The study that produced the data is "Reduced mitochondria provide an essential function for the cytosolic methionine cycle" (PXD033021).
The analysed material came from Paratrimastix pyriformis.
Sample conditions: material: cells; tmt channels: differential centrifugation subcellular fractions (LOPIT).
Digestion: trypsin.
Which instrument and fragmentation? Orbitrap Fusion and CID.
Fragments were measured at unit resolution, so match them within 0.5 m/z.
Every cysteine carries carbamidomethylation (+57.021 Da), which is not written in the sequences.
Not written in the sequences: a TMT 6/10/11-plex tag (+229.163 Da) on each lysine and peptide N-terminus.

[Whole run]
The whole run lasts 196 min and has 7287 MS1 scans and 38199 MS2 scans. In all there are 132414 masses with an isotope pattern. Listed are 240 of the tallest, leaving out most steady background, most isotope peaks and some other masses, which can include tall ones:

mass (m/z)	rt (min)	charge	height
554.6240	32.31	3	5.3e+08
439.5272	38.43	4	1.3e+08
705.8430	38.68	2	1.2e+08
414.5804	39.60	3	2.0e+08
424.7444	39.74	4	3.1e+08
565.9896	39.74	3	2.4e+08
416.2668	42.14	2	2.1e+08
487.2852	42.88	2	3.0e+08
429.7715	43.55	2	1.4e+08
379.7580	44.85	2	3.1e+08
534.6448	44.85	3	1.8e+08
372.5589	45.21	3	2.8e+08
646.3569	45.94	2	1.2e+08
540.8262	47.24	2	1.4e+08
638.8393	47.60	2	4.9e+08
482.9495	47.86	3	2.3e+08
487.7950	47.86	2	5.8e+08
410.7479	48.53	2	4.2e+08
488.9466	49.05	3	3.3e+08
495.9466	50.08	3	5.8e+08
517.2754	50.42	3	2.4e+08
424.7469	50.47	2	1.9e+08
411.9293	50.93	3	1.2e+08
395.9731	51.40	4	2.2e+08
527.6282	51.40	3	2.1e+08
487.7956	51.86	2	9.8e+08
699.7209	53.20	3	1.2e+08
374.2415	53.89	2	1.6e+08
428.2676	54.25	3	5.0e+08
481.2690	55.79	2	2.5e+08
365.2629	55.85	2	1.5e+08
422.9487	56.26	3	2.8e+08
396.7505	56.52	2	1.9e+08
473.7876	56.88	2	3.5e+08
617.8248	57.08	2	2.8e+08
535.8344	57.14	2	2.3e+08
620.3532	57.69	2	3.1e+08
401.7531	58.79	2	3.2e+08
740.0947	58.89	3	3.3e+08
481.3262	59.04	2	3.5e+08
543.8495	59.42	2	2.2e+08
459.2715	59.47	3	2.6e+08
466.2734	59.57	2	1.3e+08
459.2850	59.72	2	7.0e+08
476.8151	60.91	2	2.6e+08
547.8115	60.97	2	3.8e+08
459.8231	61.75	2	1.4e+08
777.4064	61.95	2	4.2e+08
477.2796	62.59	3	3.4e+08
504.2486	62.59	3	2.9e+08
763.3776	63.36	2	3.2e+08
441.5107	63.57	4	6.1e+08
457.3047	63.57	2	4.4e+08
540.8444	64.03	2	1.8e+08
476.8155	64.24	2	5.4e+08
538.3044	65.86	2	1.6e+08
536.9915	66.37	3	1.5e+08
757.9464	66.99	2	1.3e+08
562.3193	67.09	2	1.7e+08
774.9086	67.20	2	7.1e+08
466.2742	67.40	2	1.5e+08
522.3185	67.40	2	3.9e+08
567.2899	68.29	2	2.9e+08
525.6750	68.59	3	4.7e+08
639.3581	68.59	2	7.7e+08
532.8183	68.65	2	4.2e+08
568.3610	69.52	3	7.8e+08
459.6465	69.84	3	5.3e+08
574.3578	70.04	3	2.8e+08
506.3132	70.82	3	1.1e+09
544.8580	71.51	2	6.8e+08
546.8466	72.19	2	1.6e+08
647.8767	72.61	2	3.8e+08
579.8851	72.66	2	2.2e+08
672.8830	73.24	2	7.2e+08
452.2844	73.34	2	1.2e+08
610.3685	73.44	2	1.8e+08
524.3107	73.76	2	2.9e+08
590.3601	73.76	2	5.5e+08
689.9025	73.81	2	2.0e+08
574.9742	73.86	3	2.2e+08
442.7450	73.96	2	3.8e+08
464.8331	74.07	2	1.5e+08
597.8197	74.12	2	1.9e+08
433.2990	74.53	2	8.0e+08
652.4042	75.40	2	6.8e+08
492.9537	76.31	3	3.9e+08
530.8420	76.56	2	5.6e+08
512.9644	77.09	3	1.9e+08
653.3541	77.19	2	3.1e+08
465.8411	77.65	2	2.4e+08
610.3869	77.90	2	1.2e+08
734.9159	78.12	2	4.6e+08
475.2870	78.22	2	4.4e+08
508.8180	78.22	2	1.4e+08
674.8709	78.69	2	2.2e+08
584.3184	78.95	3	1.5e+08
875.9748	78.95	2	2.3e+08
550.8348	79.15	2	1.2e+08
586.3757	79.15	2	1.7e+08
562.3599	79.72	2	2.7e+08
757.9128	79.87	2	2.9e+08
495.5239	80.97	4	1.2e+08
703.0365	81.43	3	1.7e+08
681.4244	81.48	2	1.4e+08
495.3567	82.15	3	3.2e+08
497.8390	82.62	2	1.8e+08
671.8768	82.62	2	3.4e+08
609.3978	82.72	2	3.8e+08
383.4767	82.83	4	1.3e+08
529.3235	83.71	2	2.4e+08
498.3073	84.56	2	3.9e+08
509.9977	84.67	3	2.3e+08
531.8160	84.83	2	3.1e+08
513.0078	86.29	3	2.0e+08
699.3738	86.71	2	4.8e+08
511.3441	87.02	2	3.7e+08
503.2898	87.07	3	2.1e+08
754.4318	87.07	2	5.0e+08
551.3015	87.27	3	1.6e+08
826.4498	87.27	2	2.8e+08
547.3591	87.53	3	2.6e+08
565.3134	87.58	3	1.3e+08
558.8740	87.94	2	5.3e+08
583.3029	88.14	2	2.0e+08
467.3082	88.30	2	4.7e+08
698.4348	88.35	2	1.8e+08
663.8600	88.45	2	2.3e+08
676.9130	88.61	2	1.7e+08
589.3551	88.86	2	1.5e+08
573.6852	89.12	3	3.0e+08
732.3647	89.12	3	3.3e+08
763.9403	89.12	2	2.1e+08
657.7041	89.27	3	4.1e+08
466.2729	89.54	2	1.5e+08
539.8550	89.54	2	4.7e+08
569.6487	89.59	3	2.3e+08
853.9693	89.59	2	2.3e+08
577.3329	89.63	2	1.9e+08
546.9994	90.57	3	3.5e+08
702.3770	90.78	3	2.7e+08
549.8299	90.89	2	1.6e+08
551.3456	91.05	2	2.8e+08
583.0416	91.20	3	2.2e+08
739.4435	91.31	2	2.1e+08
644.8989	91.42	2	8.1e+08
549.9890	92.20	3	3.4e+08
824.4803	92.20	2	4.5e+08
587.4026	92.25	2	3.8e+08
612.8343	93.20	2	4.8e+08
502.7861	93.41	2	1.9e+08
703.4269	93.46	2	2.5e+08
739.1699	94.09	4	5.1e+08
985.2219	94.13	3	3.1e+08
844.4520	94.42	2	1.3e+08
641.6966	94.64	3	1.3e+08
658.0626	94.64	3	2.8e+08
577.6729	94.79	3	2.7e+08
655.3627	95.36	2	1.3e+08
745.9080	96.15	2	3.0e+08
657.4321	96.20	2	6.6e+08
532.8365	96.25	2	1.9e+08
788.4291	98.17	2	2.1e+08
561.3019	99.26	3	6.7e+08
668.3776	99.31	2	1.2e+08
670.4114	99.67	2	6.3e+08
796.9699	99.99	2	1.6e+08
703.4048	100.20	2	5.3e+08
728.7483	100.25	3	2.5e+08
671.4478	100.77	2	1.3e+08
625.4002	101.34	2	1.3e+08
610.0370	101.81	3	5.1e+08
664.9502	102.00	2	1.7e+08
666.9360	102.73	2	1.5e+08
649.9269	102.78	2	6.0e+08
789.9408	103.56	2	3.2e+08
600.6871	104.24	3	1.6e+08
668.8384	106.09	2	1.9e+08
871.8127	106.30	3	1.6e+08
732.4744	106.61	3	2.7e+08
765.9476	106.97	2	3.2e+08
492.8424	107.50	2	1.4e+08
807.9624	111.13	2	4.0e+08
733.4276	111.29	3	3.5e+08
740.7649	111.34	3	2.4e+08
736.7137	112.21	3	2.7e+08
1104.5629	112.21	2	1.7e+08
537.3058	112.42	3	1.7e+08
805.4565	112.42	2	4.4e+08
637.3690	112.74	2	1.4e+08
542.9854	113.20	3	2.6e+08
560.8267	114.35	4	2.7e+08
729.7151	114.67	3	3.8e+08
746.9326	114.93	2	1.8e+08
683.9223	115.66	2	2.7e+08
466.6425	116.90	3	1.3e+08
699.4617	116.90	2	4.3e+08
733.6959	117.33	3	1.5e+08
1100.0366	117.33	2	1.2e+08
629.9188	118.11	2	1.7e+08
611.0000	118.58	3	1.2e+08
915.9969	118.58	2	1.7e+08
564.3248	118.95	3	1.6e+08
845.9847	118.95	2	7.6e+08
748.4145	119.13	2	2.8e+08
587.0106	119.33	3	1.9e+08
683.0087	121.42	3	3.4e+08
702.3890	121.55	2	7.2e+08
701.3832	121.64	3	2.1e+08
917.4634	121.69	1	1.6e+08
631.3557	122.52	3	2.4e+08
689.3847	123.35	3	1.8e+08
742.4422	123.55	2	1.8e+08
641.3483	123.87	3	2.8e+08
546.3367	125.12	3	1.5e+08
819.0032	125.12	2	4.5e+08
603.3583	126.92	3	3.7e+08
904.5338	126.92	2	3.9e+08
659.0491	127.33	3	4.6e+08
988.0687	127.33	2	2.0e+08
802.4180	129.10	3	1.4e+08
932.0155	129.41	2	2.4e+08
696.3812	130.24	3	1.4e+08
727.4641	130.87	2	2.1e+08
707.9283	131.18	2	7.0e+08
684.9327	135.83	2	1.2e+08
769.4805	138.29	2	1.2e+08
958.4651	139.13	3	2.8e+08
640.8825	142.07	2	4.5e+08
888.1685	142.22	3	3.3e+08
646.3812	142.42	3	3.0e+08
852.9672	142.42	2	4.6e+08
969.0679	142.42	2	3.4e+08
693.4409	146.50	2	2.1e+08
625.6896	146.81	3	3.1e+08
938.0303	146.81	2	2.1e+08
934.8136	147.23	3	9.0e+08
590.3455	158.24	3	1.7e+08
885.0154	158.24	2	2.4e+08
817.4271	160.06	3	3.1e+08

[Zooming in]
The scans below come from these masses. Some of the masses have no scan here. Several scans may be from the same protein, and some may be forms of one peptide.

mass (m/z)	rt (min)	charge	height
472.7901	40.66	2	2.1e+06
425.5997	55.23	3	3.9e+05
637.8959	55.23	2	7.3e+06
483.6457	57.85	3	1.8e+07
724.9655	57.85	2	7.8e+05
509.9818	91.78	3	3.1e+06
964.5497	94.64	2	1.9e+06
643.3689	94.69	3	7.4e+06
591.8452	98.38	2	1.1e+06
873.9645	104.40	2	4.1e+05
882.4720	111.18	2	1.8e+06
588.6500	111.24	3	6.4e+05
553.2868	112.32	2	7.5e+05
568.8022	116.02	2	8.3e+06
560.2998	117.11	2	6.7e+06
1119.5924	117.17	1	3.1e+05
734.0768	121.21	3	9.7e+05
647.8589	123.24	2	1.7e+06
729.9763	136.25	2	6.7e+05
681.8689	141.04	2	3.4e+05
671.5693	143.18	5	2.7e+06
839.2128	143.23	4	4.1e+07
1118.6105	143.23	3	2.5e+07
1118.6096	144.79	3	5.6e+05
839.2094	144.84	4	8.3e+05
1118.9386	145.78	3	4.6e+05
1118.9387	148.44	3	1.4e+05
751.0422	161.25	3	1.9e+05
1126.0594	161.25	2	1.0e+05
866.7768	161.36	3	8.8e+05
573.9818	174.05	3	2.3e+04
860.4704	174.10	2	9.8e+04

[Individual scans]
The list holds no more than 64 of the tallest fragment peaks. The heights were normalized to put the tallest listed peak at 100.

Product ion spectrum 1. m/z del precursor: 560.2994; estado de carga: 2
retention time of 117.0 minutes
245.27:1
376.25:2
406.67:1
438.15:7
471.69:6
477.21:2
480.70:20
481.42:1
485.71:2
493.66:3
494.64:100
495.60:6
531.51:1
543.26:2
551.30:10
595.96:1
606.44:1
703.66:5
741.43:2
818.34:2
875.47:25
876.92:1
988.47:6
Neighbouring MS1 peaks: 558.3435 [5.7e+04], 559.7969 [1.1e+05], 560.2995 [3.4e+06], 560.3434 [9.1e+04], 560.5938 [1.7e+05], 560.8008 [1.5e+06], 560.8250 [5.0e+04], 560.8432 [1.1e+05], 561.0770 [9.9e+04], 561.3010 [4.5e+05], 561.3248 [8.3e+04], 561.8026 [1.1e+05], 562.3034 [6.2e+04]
Peptide candidates:
#1 LAECDGIL (almost certain, 99%)
Source protein: NADPH-dependent oxidoreductase (PAPYR_896, A0ABQ8UXJ1)
Fragment matches:
mz,ion
875.47,b(6)+
551.30,prec-H2O++
988.47,b(7)+
543.26,b(3)+
818.34,b(5)+
245.27,y(2)+

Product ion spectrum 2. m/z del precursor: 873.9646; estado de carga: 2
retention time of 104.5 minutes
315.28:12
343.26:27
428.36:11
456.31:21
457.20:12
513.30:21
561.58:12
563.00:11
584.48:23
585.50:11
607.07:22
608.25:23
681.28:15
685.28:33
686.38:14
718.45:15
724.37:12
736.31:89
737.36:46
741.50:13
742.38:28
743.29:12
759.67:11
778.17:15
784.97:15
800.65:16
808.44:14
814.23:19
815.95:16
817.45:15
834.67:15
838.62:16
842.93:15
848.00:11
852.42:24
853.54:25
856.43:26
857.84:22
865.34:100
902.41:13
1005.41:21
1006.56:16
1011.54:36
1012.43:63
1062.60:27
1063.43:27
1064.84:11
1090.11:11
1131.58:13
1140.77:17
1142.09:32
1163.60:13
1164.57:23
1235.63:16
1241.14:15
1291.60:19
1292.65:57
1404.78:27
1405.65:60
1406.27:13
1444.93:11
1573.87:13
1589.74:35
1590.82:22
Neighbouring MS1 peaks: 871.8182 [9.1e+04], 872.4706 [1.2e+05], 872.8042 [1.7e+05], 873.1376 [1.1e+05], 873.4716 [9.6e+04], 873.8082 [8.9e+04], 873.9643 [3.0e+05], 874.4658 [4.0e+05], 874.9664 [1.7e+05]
Peptide candidates:
#1 ILGATGPGDEVGFER (almost certain, 99%)
Source protein: Uncharacterized protein (PAPYR_9327, A0ABQ8UB96)
Fragment matches:
mz,ion
865.34,prec-H2O++
736.31,y(6)+
737.36,y(6)+ M+1
1011.54,b(9)+
685.28,b(5)+
742.38,b(6)+
1062.60,y(10)+
1404.78,y(14)+
343.26,b(1)+
584.48,b(4)+
607.07,y(5)+
456.31,b(2)+
513.30,b(3)+
1005.41,y(9)+
1291.60,y(13)+
1140.77,b(10)+
1006.56,y(9)+ M+1
686.38,b(5)+ M+1
1163.60,y(11)+
315.28,a(1)+
743.29,b(6)+ M+1
724.37,b(6)-H2O+
585.50,b(4)+ M+1
428.36,a(2)+

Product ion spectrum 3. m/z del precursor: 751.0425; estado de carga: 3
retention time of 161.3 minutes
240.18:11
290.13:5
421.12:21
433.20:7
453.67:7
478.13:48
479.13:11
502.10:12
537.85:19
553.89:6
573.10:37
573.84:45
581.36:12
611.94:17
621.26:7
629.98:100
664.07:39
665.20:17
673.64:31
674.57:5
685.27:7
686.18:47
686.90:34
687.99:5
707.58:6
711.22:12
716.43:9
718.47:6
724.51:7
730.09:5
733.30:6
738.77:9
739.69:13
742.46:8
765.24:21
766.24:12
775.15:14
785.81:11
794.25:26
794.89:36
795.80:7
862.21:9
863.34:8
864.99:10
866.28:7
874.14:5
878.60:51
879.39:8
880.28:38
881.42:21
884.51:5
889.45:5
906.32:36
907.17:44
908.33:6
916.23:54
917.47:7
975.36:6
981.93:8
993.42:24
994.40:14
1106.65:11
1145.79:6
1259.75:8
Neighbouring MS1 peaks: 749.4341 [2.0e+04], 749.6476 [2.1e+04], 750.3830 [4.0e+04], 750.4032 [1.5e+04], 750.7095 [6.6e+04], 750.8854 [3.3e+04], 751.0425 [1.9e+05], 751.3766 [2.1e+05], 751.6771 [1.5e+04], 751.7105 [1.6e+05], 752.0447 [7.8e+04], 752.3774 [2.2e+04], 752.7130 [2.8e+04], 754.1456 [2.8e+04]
Peptide candidates:
#1 YDLPGMPAALIDTWGMDR (almost certain, 99%)
Source protein: G domain-containing protein (PAPYR_7805, A0ABQ8UDL3)
Fragment matches:
mz,ion
629.98,b(10)++
916.23,b(15)++
878.60,b(14)-H2O++
478.13,y(4)+
686.18,b(11)++
907.17,b(15)-H2O++
664.07,y(5)+
880.28,y(7)+
573.10,b(9)++
794.89,b(13)++
906.32,b(6)+
673.64,y(12)++
993.42,y(8)+
881.42,y(7)+ M+1
765.24,y(6)+
421.12,y(3)+
537.85,b(8)++
665.20,y(5)+ M+1
994.40,y(8)+ M+1
766.24,y(6)+ M+1
785.81,b(13)-H2O++ or b(13)-NH3++
479.13,y(4)+ M+1
862.21,y(7)-H2O+
738.77,y(13)++
981.93,b(16)++
453.67,b(6)++
621.26,b(3)+
553.89,y(9)++
975.36,y(8)-H2O+
290.13,y(2)+

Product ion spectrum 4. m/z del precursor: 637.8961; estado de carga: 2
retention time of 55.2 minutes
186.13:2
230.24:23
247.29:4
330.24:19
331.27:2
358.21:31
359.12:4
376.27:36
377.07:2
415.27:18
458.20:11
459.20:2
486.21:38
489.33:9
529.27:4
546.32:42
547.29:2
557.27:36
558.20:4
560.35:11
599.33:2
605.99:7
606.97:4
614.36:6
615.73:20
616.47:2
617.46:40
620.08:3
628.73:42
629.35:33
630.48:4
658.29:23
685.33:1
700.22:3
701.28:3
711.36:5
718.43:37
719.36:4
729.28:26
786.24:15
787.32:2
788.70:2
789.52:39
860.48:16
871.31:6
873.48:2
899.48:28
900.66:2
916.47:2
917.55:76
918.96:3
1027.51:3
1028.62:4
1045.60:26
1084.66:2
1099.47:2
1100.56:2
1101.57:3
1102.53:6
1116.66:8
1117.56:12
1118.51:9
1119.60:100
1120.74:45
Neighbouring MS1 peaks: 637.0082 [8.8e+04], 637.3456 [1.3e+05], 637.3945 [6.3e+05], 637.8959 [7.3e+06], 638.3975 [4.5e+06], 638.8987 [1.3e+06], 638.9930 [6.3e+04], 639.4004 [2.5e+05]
Peptide candidates:
#1 QGAATAGLK (almost certain, 99%)
Source protein: Proteasome subunit alpha type (PAPYR_5725, A0ABQ8UI99)
Fragment matches:
mz,ion
917.55,y(8)+
546.32,y(3)+
628.73,prec-H2O++
617.46,y(4)+
789.52,y(6)+
486.21,b(3)+
718.43,y(5)+
376.27,y(1)+
557.27,b(4)+
358.21,b(1)+
899.48,b(8)+
729.28,b(6)+
658.29,b(5)+
330.24,a(1)+
415.27,b(2)+
860.48,y(7)+
458.20,a(3)+
489.33,y(2)+
711.36,b(6)-H2O+
558.20,b(4)+ M+1
719.36,y(5)+ M+1
377.07,y(1)+ M+1
547.29,y(3)+ M+1
599.33,y(4)-H2O+
900.66,b(8)+ M+1

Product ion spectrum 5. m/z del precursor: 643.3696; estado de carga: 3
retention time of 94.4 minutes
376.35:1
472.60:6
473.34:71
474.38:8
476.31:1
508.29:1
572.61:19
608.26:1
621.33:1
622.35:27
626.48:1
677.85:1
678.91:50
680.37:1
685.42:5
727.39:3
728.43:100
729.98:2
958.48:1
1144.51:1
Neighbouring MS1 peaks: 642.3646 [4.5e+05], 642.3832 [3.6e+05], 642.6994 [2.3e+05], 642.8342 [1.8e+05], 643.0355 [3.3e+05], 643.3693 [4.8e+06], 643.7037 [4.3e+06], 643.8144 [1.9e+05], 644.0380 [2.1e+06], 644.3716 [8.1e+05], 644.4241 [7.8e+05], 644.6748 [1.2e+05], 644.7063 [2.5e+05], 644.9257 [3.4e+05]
Peptide candidates:
#1 VM(ox)PADAQGEVLVPK (almost certain, 99%)
Source protein: NADPH-dependent oxidoreductase (PAPYR_896, A0ABQ8UXJ1)
Fragment matches:
mz,ion
728.43,b(12)++
473.34,y(2)+
622.35,b(10)++
572.61,y(3)+ or b(9)++
474.38,y(2)+ M+1
685.42,y(4)+
727.39,y(12)++
958.48,b(7)+
476.31,b(2)+
1144.51,b(9)+

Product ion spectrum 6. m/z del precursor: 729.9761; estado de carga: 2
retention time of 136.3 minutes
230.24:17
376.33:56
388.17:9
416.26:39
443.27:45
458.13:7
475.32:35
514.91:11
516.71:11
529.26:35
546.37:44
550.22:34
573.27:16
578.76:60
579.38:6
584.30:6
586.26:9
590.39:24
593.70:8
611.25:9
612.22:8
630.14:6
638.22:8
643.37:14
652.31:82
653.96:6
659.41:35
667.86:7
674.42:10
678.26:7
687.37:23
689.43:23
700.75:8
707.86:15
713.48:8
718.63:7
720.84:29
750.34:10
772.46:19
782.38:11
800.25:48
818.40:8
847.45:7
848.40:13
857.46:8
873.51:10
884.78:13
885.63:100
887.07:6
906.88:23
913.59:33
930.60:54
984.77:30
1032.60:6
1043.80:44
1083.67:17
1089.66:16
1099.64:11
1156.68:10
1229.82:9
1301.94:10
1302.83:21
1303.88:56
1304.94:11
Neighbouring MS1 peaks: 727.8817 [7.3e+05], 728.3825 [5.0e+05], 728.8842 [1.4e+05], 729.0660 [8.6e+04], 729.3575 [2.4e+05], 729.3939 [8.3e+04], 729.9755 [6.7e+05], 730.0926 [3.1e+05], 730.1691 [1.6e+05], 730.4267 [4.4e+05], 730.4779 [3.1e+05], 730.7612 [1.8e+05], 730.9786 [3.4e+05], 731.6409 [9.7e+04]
Peptide candidates:
#1 WLGTLIAVK (almost certain, 99%)
Source protein: Inner dynein arm light chain (PAPYR_2987, A0ABQ8UNJ6)
Fragment matches:
mz,ion
376.33,y(1)+
930.60,y(7)+
546.37,y(3)+
1043.80,y(8)+
416.26,b(1)+
475.32,y(2)+
529.26,b(2)+
659.41,y(4)+
913.59,b(6)+
720.84,prec-H2O++
687.37,b(4)+
772.46,y(5)+
1083.67,b(8)+
782.38,b(5)-H2O+
873.51,y(6)+
388.17,a(1)+
586.26,b(3)+

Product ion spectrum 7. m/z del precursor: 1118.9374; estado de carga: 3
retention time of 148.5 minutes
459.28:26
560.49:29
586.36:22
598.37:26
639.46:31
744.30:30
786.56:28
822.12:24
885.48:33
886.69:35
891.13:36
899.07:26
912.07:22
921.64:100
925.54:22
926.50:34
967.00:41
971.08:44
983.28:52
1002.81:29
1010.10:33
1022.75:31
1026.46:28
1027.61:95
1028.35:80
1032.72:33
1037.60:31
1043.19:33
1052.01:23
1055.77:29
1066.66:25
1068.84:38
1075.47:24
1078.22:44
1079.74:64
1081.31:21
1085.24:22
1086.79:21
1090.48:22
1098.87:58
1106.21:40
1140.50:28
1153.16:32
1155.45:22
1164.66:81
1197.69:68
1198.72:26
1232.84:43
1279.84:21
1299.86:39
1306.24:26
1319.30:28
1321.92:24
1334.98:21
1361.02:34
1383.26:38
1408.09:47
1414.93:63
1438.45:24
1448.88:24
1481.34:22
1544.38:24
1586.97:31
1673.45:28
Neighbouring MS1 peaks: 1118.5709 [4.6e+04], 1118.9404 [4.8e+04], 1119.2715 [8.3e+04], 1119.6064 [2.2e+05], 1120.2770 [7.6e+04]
Peptide candidates:
#1 LN(deam)QLNLPLYDGDYEAAHGLPADAIALK (about even, 45%)
#2 LNQ(deam)LNLPLYDGDYEAAHGLPADAIALK (less likely, 30%)
#3 LNQLN(deam)LPLYDGDYEAAHGLPADAIALK (less likely, 5%)
#4 another sequence or form (less likely, 20%)
Source protein: NADPH-dependent oxidoreductase (PAPYR_896, A0ABQ8UXJ1)
Fragment matches (top candidate):
mz,ion
1027.61,y(8)+
1164.66,b(19)++
1028.35,y(18)++
1197.69,y(10)+
1079.74,b(17)++
971.08,y(17)++
1299.86,b(9)+
926.50,b(6)+
885.48,y(15)++
560.49,y(3)+
1306.24,b(22)++
1198.72,y(10)+ M+1
1481.34,b(26)-H2O++
586.36,b(3)+

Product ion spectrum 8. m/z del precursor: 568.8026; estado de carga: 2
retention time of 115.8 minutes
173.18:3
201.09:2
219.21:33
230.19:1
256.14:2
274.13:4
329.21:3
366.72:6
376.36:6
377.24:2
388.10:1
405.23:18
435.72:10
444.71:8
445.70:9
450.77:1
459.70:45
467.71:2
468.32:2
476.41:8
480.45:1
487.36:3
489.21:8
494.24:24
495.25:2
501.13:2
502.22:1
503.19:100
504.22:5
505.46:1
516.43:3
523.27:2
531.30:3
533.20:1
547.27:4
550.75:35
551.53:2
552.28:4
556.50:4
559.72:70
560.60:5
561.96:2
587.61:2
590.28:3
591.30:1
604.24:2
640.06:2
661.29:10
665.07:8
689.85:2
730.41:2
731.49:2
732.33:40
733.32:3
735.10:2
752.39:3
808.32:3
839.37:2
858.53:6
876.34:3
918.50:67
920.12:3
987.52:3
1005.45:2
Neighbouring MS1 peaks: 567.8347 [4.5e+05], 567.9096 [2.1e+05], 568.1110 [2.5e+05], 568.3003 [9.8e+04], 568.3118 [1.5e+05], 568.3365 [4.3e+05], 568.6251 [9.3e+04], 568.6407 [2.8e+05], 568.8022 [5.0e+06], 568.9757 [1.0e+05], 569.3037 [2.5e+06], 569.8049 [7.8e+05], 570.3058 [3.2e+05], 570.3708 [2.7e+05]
Peptide candidates:
#1 VM(ox)AGGAWSL (almost certain, 99%)
Source protein: Large subunit ribosomal protein L37A (PAPYR_6528, A0ABQ9YMS9)
Fragment matches:
mz,ion
559.72,prec-H2O++
918.50,b(7)+
732.33,b(6)+
219.21,y(2)+
405.23,y(3)+
661.29,y(7)+ or b(5)+
476.41,b(2)+ or y(4)+
547.27,b(3)+
733.32,b(6)+ M+1
987.52,b(8)-H2O+
590.28,y(6)+
808.32,y(8)+
329.21,b(1)+
604.24,b(4)+
591.30,y(6)+ M+1

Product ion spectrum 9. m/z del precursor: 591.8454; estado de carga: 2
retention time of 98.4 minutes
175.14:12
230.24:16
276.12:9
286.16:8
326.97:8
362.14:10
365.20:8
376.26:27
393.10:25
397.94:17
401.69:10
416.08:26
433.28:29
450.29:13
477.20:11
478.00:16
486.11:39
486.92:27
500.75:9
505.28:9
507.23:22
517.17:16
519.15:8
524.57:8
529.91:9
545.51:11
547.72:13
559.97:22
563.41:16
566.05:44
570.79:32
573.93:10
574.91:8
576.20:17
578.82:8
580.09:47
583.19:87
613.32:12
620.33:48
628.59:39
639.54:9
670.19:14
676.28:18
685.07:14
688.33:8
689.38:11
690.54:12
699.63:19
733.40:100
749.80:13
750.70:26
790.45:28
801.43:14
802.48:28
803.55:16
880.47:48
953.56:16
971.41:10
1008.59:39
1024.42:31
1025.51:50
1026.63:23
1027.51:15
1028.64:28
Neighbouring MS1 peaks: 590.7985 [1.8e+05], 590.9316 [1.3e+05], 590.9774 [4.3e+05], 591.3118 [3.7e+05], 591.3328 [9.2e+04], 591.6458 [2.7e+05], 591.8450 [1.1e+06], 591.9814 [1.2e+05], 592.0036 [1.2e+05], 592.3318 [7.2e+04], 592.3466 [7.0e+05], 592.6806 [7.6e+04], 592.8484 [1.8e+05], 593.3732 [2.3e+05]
Peptide candidates:
#1 YNLLFQR (almost certain, 99%)
Source protein: Glutaminase A (PAPYR_4130, A0ABQ8UPV1)
Fragment matches:
mz,ion
733.40,b(4)+
583.19,prec-H2O++
620.33,b(3)+
880.47,b(5)+
1008.59,b(6)+
790.45,y(6)+
393.10,b(1)+
507.23,b(2)+
676.28,y(5)+
563.41,y(4)+
450.29,y(3)+
175.14,y(1)+
365.20,a(1)+
286.16,y(2)-NH3+

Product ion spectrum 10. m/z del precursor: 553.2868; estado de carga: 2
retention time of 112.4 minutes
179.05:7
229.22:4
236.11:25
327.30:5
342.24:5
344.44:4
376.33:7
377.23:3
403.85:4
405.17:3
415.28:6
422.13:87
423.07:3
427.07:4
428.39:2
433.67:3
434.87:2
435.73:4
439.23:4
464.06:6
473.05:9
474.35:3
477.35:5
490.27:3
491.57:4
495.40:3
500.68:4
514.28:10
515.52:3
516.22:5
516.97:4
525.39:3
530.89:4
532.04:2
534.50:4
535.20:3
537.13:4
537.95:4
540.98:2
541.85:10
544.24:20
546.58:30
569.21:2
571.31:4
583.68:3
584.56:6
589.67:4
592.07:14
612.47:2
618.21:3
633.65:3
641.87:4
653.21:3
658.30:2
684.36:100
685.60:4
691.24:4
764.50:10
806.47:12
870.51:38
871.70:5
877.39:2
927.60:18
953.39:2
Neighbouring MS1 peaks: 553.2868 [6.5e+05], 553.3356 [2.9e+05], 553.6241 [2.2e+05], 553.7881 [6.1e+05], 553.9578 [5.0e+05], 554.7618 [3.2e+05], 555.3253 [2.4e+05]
Peptide candidates:
#1 NAVGIWGC (almost certain, 99%)
Source protein: Large subunit ribosomal protein L37A (PAPYR_6528, A0ABQ9YMS9)
Fragment matches:
mz,ion
684.36,b(5)+
422.13,y(3)+
870.51,b(6)+
236.11,y(2)+
544.24,prec-H2O++
927.60,b(7)+
592.07,y(5)+
514.28,b(3)+
179.05,y(1)+
415.28,b(2)+
871.70,b(6)+ M+1
571.31,b(4)+
691.24,y(6)+
535.20,y(4)+
423.07,y(3)+ M+1

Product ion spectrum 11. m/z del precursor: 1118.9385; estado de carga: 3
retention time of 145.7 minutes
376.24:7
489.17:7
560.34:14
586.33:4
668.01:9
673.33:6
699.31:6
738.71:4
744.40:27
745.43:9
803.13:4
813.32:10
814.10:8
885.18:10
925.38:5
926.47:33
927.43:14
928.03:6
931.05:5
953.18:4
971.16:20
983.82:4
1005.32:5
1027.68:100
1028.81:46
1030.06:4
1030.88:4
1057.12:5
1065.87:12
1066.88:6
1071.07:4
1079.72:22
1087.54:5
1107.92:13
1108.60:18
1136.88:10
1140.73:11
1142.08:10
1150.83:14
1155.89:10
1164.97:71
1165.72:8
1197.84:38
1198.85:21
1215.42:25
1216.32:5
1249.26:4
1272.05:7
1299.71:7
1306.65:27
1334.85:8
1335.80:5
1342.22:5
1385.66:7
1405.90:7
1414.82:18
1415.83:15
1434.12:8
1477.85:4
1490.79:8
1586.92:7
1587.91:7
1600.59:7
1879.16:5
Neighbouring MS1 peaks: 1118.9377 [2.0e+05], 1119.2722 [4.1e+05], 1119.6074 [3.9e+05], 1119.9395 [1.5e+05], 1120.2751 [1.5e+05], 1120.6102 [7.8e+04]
Peptide candidates:
#1 LN(deam)QLNLPLYDGDYEAAHGLPADAIALK (about even, 50%)
#2 LNQ(deam)LNLPLYDGDYEAAHGLPADAIALK (about even, 40%)
Source protein: NADPH-dependent oxidoreductase (PAPYR_896, A0ABQ8UXJ1)
Fragment matches (top candidate):
mz,ion
1027.68,y(8)+
1164.97,b(19)++
1197.84,y(10)+
926.47,b(6)+
744.40,y(5)+
1306.65,b(22)++
1215.42,y(21)++
1079.72,b(17)++
1198.85,y(10)+ M+1
971.16,y(17)++
1414.82,b(10)+
1415.83,b(10)+ M+1
927.43,b(6)+ M+1
560.34,y(3)+
1107.92,b(18)++
1140.73,y(9)+
1136.88,b(8)+
885.18,y(15)++
813.32,b(5)+
668.01,y(11)++
745.43,y(5)+ M+1
1334.85,y(11)+
1586.92,b(12)+
376.24,y(1)+
489.17,y(2)+
1299.71,b(9)+
1405.90,y(12)+
699.31,b(4)+
673.33,y(4)+
1879.16,b(14)+
931.05,b(14)-H2O++
1335.80,y(11)+ M+1
586.33,b(3)+

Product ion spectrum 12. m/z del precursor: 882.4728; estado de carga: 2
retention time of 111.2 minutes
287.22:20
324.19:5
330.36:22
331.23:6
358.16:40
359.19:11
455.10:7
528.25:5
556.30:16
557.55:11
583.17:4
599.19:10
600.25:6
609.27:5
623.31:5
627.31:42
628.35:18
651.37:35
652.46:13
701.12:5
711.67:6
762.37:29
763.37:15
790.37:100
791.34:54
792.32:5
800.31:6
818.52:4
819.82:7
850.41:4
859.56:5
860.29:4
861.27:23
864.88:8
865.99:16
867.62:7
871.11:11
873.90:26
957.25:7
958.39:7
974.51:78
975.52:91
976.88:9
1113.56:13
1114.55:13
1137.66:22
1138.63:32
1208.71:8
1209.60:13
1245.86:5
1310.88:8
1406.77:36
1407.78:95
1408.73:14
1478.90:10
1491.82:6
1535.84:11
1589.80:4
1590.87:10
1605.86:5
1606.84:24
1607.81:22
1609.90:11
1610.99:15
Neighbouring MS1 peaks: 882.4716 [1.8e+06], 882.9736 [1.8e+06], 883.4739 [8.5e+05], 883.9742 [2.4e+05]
Peptide candidates:
#1 GAPTAYPPEMFVVR (almost certain, 99%)
Source protein: Inner dynein arm light chain (PAPYR_2987, A0ABQ8UNJ6)
Fragment matches:
mz,ion
790.37,b(6)+
974.51,y(8)+
791.34,b(6)+ M+1
627.31,b(5)+
358.16,b(2)+
1406.77,y(12)+
651.37,y(5)+
762.37,a(6)+ or y(6)-H2O+
330.36,a(2)+
1137.66,y(9)+
287.22,b(1)+
628.35,b(5)+ M+1
556.30,b(4)+
1113.56,b(9)+
652.46,y(5)+ M+1
359.19,b(2)+ M+1
599.19,a(5)+
1208.71,y(10)+
455.10,b(3)+
528.25,a(4)+
609.27,b(5)-H2O+
860.29,y(7)-NH3+
1589.80,b(13)+

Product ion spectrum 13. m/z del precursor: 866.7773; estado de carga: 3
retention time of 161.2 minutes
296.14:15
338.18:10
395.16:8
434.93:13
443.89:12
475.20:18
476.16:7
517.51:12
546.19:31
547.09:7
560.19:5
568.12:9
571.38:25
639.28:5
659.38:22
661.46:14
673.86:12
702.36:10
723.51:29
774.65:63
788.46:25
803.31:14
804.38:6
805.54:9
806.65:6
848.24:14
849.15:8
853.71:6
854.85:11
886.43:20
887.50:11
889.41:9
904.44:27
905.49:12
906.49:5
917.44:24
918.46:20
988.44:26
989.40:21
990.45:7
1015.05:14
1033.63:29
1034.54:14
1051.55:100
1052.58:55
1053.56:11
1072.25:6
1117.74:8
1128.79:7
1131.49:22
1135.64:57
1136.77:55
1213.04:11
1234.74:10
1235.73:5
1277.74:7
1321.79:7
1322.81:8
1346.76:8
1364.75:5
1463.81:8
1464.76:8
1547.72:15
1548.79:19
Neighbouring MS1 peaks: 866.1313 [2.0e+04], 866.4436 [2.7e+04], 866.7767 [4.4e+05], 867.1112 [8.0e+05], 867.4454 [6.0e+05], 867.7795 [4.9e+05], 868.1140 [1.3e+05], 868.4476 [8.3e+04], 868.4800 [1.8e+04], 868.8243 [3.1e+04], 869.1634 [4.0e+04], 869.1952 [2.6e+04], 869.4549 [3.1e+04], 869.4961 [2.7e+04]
Peptide candidates:
#1 LLDMTTFPESVFAEELAHYR (almost certain, 99%)
Source protein: Glutaminase A (PAPYR_4130, A0ABQ8UPV1)
Fragment matches:
mz,ion
1051.55,b(7)+
774.65,y(13)++
1135.64,y(9)+
1052.58,b(7)+ M+1
546.19,y(4)+
1033.63,b(7)-H2O+
723.51,b(11)-H2O++
904.44,b(6)+
988.44,y(8)+
788.46,y(6)+
571.38,b(3)+
917.44,y(7)+
659.38,y(5)+
989.40,y(8)+ M+1
886.43,b(6)-H2O+
475.20,y(3)+
1547.72,y(13)+
661.46,y(11)++
803.31,b(5)+
848.24,y(14)++
1034.54,b(7)-H2O+ M+1
673.86,b(10)-H2O++
905.49,b(6)+ M+1
887.50,b(6)-H2O+ M+1
1213.04,b(19)++
338.18,y(2)+
702.36,b(4)+
1234.74,y(10)+
889.41,y(15)-H2O++
1464.76,b(11)+ M+1
1346.76,b(10)-H2O+
1463.81,b(11)+
1321.79,y(11)+
476.16,y(3)+ M+1
547.09,y(4)+ M+1
1128.79,y(19)++
1277.74,b(9)+
1072.25,y(18)++
804.38,b(5)+ M+1
1364.75,b(10)+
639.28,b(9)++
1235.73,y(10)+ M+1

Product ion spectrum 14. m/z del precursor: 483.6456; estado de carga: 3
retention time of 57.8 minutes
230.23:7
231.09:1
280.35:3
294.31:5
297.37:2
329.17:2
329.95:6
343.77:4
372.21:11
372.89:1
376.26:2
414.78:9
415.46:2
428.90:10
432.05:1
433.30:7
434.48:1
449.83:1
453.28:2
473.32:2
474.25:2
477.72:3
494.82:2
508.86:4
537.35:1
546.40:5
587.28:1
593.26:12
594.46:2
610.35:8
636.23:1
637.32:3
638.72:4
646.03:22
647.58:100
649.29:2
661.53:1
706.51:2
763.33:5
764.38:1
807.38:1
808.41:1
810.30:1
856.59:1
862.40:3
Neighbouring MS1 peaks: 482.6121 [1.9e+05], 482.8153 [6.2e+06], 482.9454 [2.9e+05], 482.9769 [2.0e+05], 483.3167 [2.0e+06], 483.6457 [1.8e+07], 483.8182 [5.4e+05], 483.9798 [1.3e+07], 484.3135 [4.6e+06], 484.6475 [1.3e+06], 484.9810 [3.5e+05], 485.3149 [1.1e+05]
Peptide candidates:
#1 KVGICGK (almost certain, 99%)
Source protein: Large subunit ribosomal protein L37A (PAPYR_6528, A0ABQ9YMS9)
Fragment matches:
mz,ion
593.26,y(3)+
372.21,b(3)++
428.90,b(4)++
433.30,y(2)+
294.31,b(1)++
763.33,y(5)+
508.86,b(5)++
343.77,b(2)++
862.40,y(6)+
376.26,y(1)+
434.48,y(2)+ M+1
764.38,y(5)+ M+1
856.59,b(4)+

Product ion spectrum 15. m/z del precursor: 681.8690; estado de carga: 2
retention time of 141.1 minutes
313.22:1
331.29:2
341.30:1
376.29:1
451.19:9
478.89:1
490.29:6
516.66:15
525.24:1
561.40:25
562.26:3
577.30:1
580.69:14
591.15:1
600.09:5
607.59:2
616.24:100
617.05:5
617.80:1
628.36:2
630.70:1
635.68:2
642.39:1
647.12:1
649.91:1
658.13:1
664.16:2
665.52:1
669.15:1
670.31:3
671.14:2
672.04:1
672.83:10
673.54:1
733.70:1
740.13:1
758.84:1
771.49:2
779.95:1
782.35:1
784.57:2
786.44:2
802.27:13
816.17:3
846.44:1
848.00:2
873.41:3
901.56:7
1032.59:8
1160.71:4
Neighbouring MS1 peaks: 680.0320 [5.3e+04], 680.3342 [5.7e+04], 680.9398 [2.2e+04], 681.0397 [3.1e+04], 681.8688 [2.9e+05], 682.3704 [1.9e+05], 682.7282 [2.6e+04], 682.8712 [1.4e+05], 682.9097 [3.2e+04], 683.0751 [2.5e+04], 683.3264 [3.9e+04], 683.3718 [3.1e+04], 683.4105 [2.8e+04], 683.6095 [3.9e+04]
Peptide candidates:
#1 FLAPQDMQAL (almost certain, 99%)
Source protein: Nuclear pore protein (PAPYR_2077, A0ABQ8UST2)
Fragment matches:
mz,ion
561.40,b(3)+
802.27,y(7)+
672.83,prec-H2O++
1032.59,b(7)+
901.56,b(6)+
490.29,b(2)+
1160.71,b(8)+
873.41,y(8)+
562.26,b(3)+ M+1
786.44,b(5)+

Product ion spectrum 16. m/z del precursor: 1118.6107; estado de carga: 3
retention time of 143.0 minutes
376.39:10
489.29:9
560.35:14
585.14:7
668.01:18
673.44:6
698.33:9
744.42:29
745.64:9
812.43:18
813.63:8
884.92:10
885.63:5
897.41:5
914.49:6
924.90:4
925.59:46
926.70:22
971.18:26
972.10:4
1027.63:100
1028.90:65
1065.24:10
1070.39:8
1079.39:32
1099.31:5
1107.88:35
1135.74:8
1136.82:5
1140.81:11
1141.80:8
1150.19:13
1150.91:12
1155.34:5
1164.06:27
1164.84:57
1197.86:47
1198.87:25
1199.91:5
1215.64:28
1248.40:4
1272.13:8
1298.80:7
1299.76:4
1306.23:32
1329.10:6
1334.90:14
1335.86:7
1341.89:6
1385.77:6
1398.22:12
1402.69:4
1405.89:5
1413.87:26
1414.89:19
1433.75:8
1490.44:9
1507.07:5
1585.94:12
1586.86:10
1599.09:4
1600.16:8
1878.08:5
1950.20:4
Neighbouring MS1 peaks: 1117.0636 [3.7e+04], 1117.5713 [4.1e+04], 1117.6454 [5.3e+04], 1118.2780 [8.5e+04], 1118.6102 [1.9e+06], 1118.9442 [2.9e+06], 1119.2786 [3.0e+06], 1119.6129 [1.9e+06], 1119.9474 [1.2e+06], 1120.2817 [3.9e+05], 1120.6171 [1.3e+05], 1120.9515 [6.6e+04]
Peptide candidates:
#1 LNQLNLPLYDGDYEAAHGLPADAIALK (almost certain, 99%)
Source protein: NADPH-dependent oxidoreductase (PAPYR_896, A0ABQ8UXJ1)
Fragment matches:
mz,ion
1027.63,y(8)+
1028.90,y(18)++
1197.86,y(10)+
925.59,b(6)+
1107.88,b(18)++
1079.39,b(17)++
744.42,y(5)+
1164.06,b(19)++
971.18,y(17)++
1413.87,b(10)+
1198.87,y(10)+ M+1
926.70,b(6)+ M+1
1414.89,b(10)+ M+1
668.01,y(11)++
812.43,b(5)+
560.35,y(3)+
1334.90,y(11)+
1585.94,b(12)+
1140.81,y(9)+
1586.86,b(12)+ M+1
376.39,y(1)+
884.92,y(15)++
489.29,y(2)+
698.33,b(4)+
1135.74,b(8)+
1141.80,y(9)+ M+1
1272.13,y(22)++
1335.86,y(11)+ M+1
1298.80,b(9)+
1329.10,y(23)++
673.44,y(4)+
1405.89,y(12)+
1136.82,b(8)+ M+1
1155.34,b(19)-H2O++
1878.08,b(14)+
1248.40,b(21)++
1299.76,b(9)+ M+1

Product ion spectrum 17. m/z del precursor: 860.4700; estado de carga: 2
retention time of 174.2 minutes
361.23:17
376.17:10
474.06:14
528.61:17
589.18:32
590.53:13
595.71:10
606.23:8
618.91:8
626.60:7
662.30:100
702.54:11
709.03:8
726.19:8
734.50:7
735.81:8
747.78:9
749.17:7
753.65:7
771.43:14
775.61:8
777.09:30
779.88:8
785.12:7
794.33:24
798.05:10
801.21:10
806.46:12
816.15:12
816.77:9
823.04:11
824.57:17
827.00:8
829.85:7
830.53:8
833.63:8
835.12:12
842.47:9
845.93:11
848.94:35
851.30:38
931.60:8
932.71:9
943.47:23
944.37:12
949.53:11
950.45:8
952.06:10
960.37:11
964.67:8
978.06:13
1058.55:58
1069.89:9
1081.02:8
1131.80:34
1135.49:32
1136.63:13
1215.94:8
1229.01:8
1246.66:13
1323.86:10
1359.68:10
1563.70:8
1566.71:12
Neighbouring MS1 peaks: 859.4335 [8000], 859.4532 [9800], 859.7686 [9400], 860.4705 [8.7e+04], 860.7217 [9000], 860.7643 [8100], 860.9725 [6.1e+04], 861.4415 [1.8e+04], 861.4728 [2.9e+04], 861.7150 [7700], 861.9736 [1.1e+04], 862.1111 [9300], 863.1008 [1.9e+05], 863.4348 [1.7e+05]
Peptide candidates:
#1 MLDILQDWLTSR (almost certain, 98%)
Source protein: Chromatin-remodeling complex ATPase chain Iswi (PAPYR_10354, A0ABQ8UDD0)
Fragment matches:
mz,ion
662.30,y(5)+
1058.55,b(7)+
851.30,prec-H2O++
1131.80,y(9)+
589.18,b(3)+
777.09,y(6)+
943.47,b(6)+
361.23,b(1)+
474.06,b(2)+
1246.66,y(10)+
944.37,b(6)+ M+1
702.54,b(4)+
1359.68,y(11)+

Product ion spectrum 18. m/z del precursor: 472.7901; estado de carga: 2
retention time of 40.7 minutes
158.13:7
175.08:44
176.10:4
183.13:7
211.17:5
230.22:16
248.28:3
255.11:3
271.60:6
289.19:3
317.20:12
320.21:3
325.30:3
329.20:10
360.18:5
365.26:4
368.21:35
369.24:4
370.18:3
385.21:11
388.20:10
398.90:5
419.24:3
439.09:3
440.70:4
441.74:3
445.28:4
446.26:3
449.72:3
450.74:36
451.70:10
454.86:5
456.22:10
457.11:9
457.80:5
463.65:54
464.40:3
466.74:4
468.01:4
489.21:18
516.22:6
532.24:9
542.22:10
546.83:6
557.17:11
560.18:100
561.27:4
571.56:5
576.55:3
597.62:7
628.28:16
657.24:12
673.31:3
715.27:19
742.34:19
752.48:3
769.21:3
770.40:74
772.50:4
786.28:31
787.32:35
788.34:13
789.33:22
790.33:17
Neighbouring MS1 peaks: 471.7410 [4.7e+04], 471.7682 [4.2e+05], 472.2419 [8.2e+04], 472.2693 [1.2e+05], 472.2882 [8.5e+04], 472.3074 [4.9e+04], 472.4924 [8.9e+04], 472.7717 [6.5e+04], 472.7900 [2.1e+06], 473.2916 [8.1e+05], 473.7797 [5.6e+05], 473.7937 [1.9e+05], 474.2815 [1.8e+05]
Peptide candidates:
#1 SATAPIR (almost certain, 99%)
Source protein: Nuclear pore protein (PAPYR_2077, A0ABQ8UST2)
Fragment matches:
mz,ion
560.18,b(4)+
770.40,b(6)+
463.65,prec-H2O++
175.08,y(1)+
489.21,b(3)+
628.28,y(6)+
657.24,b(5)+
317.20,b(1)+
557.17,y(5)+
385.21,y(3)+
388.20,b(2)+
542.22,b(4)-H2O+
456.22,y(4)+
532.24,a(4)+
360.18,a(2)+
561.27,b(4)+ M+1
289.19,a(1)+

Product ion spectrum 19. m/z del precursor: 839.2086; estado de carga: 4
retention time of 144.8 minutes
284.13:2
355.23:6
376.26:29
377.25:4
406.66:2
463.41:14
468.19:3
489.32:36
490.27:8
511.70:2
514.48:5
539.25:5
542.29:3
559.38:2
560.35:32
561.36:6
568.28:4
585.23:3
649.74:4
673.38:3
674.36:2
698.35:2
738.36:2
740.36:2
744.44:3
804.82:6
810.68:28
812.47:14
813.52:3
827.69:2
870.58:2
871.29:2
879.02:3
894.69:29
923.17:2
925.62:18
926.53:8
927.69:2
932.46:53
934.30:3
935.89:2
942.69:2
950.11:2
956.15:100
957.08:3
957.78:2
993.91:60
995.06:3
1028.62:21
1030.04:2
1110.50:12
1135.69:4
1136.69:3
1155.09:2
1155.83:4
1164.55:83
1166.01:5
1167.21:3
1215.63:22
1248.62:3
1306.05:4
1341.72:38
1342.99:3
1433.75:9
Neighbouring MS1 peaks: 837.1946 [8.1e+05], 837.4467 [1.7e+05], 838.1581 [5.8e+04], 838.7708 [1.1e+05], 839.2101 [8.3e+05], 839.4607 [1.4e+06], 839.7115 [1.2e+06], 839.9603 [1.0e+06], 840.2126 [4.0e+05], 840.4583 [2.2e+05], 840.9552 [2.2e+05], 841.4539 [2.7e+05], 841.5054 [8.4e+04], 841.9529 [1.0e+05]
Same neutral mass as scan 16, in a different charge state, but 2 min later. The peaks in common include that scan's b(8)+, b(19)++, y(1)+, y(2)+, y(3)+, y(4)+, y(5)+ and y(18)++.
Peptide candidates:
#1 LNQLNLPLYDGDYEAAHGLPADAIALK (almost certain, 99%)
Source protein: NADPH-dependent oxidoreductase (PAPYR_896, A0ABQ8UXJ1)
Fragment matches:
mz,ion
1164.55,b(19)++
489.32,y(2)+
560.35,y(3)+
376.26,y(1)+
810.68,y(21)+++
1215.63,y(21)++
1028.62,y(18)++
925.62,b(6)+
812.47,b(5)+
463.41,b(6)++
1110.50,y(19)++
490.27,y(2)+ M+1
926.53,b(6)+ M+1
561.36,y(3)+ M+1
514.48,y(8)++
568.28,b(3)-NH3+
1135.69,b(8)+
377.25,y(1)+ M+1
542.29,y(3)-H2O+
1136.69,b(8)+ M+1
813.52,b(5)+ M+1
673.38,y(4)+
744.44,y(5)+
585.23,b(3)+
942.69,y(16)++
698.35,b(4)+

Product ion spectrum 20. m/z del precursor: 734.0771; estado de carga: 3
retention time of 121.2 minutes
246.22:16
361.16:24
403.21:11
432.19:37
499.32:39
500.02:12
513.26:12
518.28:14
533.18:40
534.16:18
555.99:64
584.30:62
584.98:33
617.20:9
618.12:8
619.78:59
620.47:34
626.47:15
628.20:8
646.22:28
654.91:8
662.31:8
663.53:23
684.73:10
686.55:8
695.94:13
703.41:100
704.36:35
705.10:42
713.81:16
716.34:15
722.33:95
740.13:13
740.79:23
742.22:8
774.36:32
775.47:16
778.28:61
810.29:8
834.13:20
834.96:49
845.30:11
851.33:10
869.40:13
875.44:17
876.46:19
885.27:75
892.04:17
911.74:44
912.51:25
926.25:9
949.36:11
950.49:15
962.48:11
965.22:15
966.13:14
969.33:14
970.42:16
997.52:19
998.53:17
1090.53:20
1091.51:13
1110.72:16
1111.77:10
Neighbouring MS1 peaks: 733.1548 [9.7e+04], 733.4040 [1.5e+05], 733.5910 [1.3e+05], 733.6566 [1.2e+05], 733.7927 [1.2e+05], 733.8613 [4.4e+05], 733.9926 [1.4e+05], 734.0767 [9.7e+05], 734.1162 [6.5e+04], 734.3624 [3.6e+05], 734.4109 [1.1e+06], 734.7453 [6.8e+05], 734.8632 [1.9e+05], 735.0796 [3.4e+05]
Peptide candidates:
#1 VLALDQQIGASTAGLTADAR (almost certain, 99%)
Source protein: Proteasome subunit alpha type (PAPYR_5725, A0ABQ8UI99)
Fragment matches:
mz,ion
703.41,y(7)+
885.27,b(16)++
555.99,b(8)++
778.28,b(14)++
619.78,b(10)++
834.96,b(15)++
911.74,b(17)-H2O++
705.10,b(12)-H2O++
533.18,y(5)+
432.19,y(4)+
704.36,y(7)+ M+1
774.36,y(8)+
646.22,y(6)+
361.16,y(3)+
663.53,b(11)++
1090.53,y(12)+
997.52,b(7)+
534.16,y(5)+ M+1
875.44,y(9)+
713.81,b(12)++
246.22,y(2)+
1110.72,b(8)+
775.47,y(8)+ M+1
626.47,b(4)+
1091.51,y(12)+ M+1
869.40,b(6)+
513.26,b(3)+
962.48,y(10)+
1111.77,b(8)+ M+1
628.20,y(6)-H2O+

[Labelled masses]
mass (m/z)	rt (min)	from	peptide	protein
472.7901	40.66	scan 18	SATAPIR	Nuclear pore protein (A0ABQ8UST2)
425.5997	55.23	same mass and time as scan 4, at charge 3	QGAATAGLK	Proteasome subunit alpha type (A0ABQ8UI99)
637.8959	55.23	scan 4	QGAATAGLK	Proteasome subunit alpha type (A0ABQ8UI99)
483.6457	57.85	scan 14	KVGICGK	Large subunit ribosomal protein L37A (A0ABQ9YMS9)
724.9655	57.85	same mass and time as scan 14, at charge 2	KVGICGK	Large subunit ribosomal protein L37A (A0ABQ9YMS9)
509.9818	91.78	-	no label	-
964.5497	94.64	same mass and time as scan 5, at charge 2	VM(ox)PADAQGEVLVPK	NADPH-dependent oxidoreductase (A0ABQ8UXJ1)
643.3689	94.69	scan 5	VM(ox)PADAQGEVLVPK	NADPH-dependent oxidoreductase (A0ABQ8UXJ1)
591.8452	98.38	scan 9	YNLLFQR	Glutaminase A (A0ABQ8UPV1)
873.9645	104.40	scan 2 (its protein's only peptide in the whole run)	ILGATGPGDEVGFER	Uncharacterized protein (A0ABQ8UB96) (rests on one peptide)
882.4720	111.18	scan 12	GAPTAYPPEMFVVR	Inner dynein arm light chain (A0ABQ8UNJ6)
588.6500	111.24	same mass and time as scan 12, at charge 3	GAPTAYPPEMFVVR	Inner dynein arm light chain (A0ABQ8UNJ6)
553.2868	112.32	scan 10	NAVGIWGC	Large subunit ribosomal protein L37A (A0ABQ9YMS9)
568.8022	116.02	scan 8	VM(ox)AGGAWSL	Large subunit ribosomal protein L37A (A0ABQ9YMS9)
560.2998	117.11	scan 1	LAECDGIL	NADPH-dependent oxidoreductase (A0ABQ8UXJ1)
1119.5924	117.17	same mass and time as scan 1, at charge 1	LAECDGIL	NADPH-dependent oxidoreductase (A0ABQ8UXJ1)
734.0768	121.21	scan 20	VLALDQQIGASTAGLTADAR	Proteasome subunit alpha type (A0ABQ8UI99)
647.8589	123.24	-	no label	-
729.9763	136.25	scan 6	WLGTLIAVK	Inner dynein arm light chain (A0ABQ8UNJ6)
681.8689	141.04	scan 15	FLAPQDMQAL	Nuclear pore protein (A0ABQ8UST2)
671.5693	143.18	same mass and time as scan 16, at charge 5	LNQLNLPLYDGDYEAAHGLPADAIALK	NADPH-dependent oxidoreductase (A0ABQ8UXJ1)
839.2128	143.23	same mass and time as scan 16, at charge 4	LNQLNLPLYDGDYEAAHGLPADAIALK	NADPH-dependent oxidoreductase (A0ABQ8UXJ1)
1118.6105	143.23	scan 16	LNQLNLPLYDGDYEAAHGLPADAIALK	NADPH-dependent oxidoreductase (A0ABQ8UXJ1)
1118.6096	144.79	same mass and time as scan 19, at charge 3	LNQLNLPLYDGDYEAAHGLPADAIALK	NADPH-dependent oxidoreductase (A0ABQ8UXJ1)
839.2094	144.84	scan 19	LNQLNLPLYDGDYEAAHGLPADAIALK	NADPH-dependent oxidoreductase (A0ABQ8UXJ1)
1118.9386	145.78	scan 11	LN(deam)QLNLPLYDGDYEAAHGLPADAIALK (site uncertain)	NADPH-dependent oxidoreductase (A0ABQ8UXJ1)
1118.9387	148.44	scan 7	LN(deam)QLNLPLYDGDYEAAHGLPADAIALK (site uncertain)	NADPH-dependent oxidoreductase (A0ABQ8UXJ1)
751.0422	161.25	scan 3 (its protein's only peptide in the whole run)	YDLPGMPAALIDTWGMDR	G domain-containing protein (A0ABQ8UDL3) (rests on one peptide)
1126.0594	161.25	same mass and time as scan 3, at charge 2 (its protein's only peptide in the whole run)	YDLPGMPAALIDTWGMDR	G domain-containing protein (A0ABQ8UDL3) (rests on one peptide)
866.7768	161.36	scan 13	LLDMTTFPESVFAEELAHYR	Glutaminase A (A0ABQ8UPV1)
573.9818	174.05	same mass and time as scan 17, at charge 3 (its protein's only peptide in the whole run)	MLDILQDWLTSR	Chromatin-remodeling complex ATPase chain Iswi (A0ABQ8UDD0) (rests on one peptide)
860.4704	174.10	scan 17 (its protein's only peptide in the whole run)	MLDILQDWLTSR	Chromatin-remodeling complex ATPase chain Iswi (A0ABQ8UDD0) (rests on one peptide)

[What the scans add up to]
- Scans 1, 5, 7, 11, 16 and 19: 3 peptides of NADPH-dependent oxidoreductase (PAPYR_896, A0ABQ8UXJ1). These scans cover residues 40-66, 69-76 and 148-161 of its 201 residues.
- Scans 4 and 20: 2 peptides of Proteasome subunit alpha type (PAPYR_5725, A0ABQ8UI99). These scans cover residues 31-39 and 58-77 of its 237 residues.
- Scans 6 and 12: 2 peptides of Inner dynein arm light chain (PAPYR_2987, A0ABQ8UNJ6). These scans cover residues 468-481 and 630-638 of its 1419 residues.
- Scans 8, 10 and 14: 3 peptides of Large subunit ribosomal protein L37A (PAPYR_6528, A0ABQ9YMS9). These scans cover residues 12-18, 55-62 and 68-76 of its 96 residues.
- Scans 9 and 13: 2 peptides of Glutaminase A (PAPYR_4130, A0ABQ8UPV1). These scans cover residues 568-594 of its 687 residues.
- Scans 15 and 18: 2 peptides of Nuclear pore protein (PAPYR_2077, A0ABQ8UST2). These scans cover residues 254-260 and 531-540 of its 748 residues.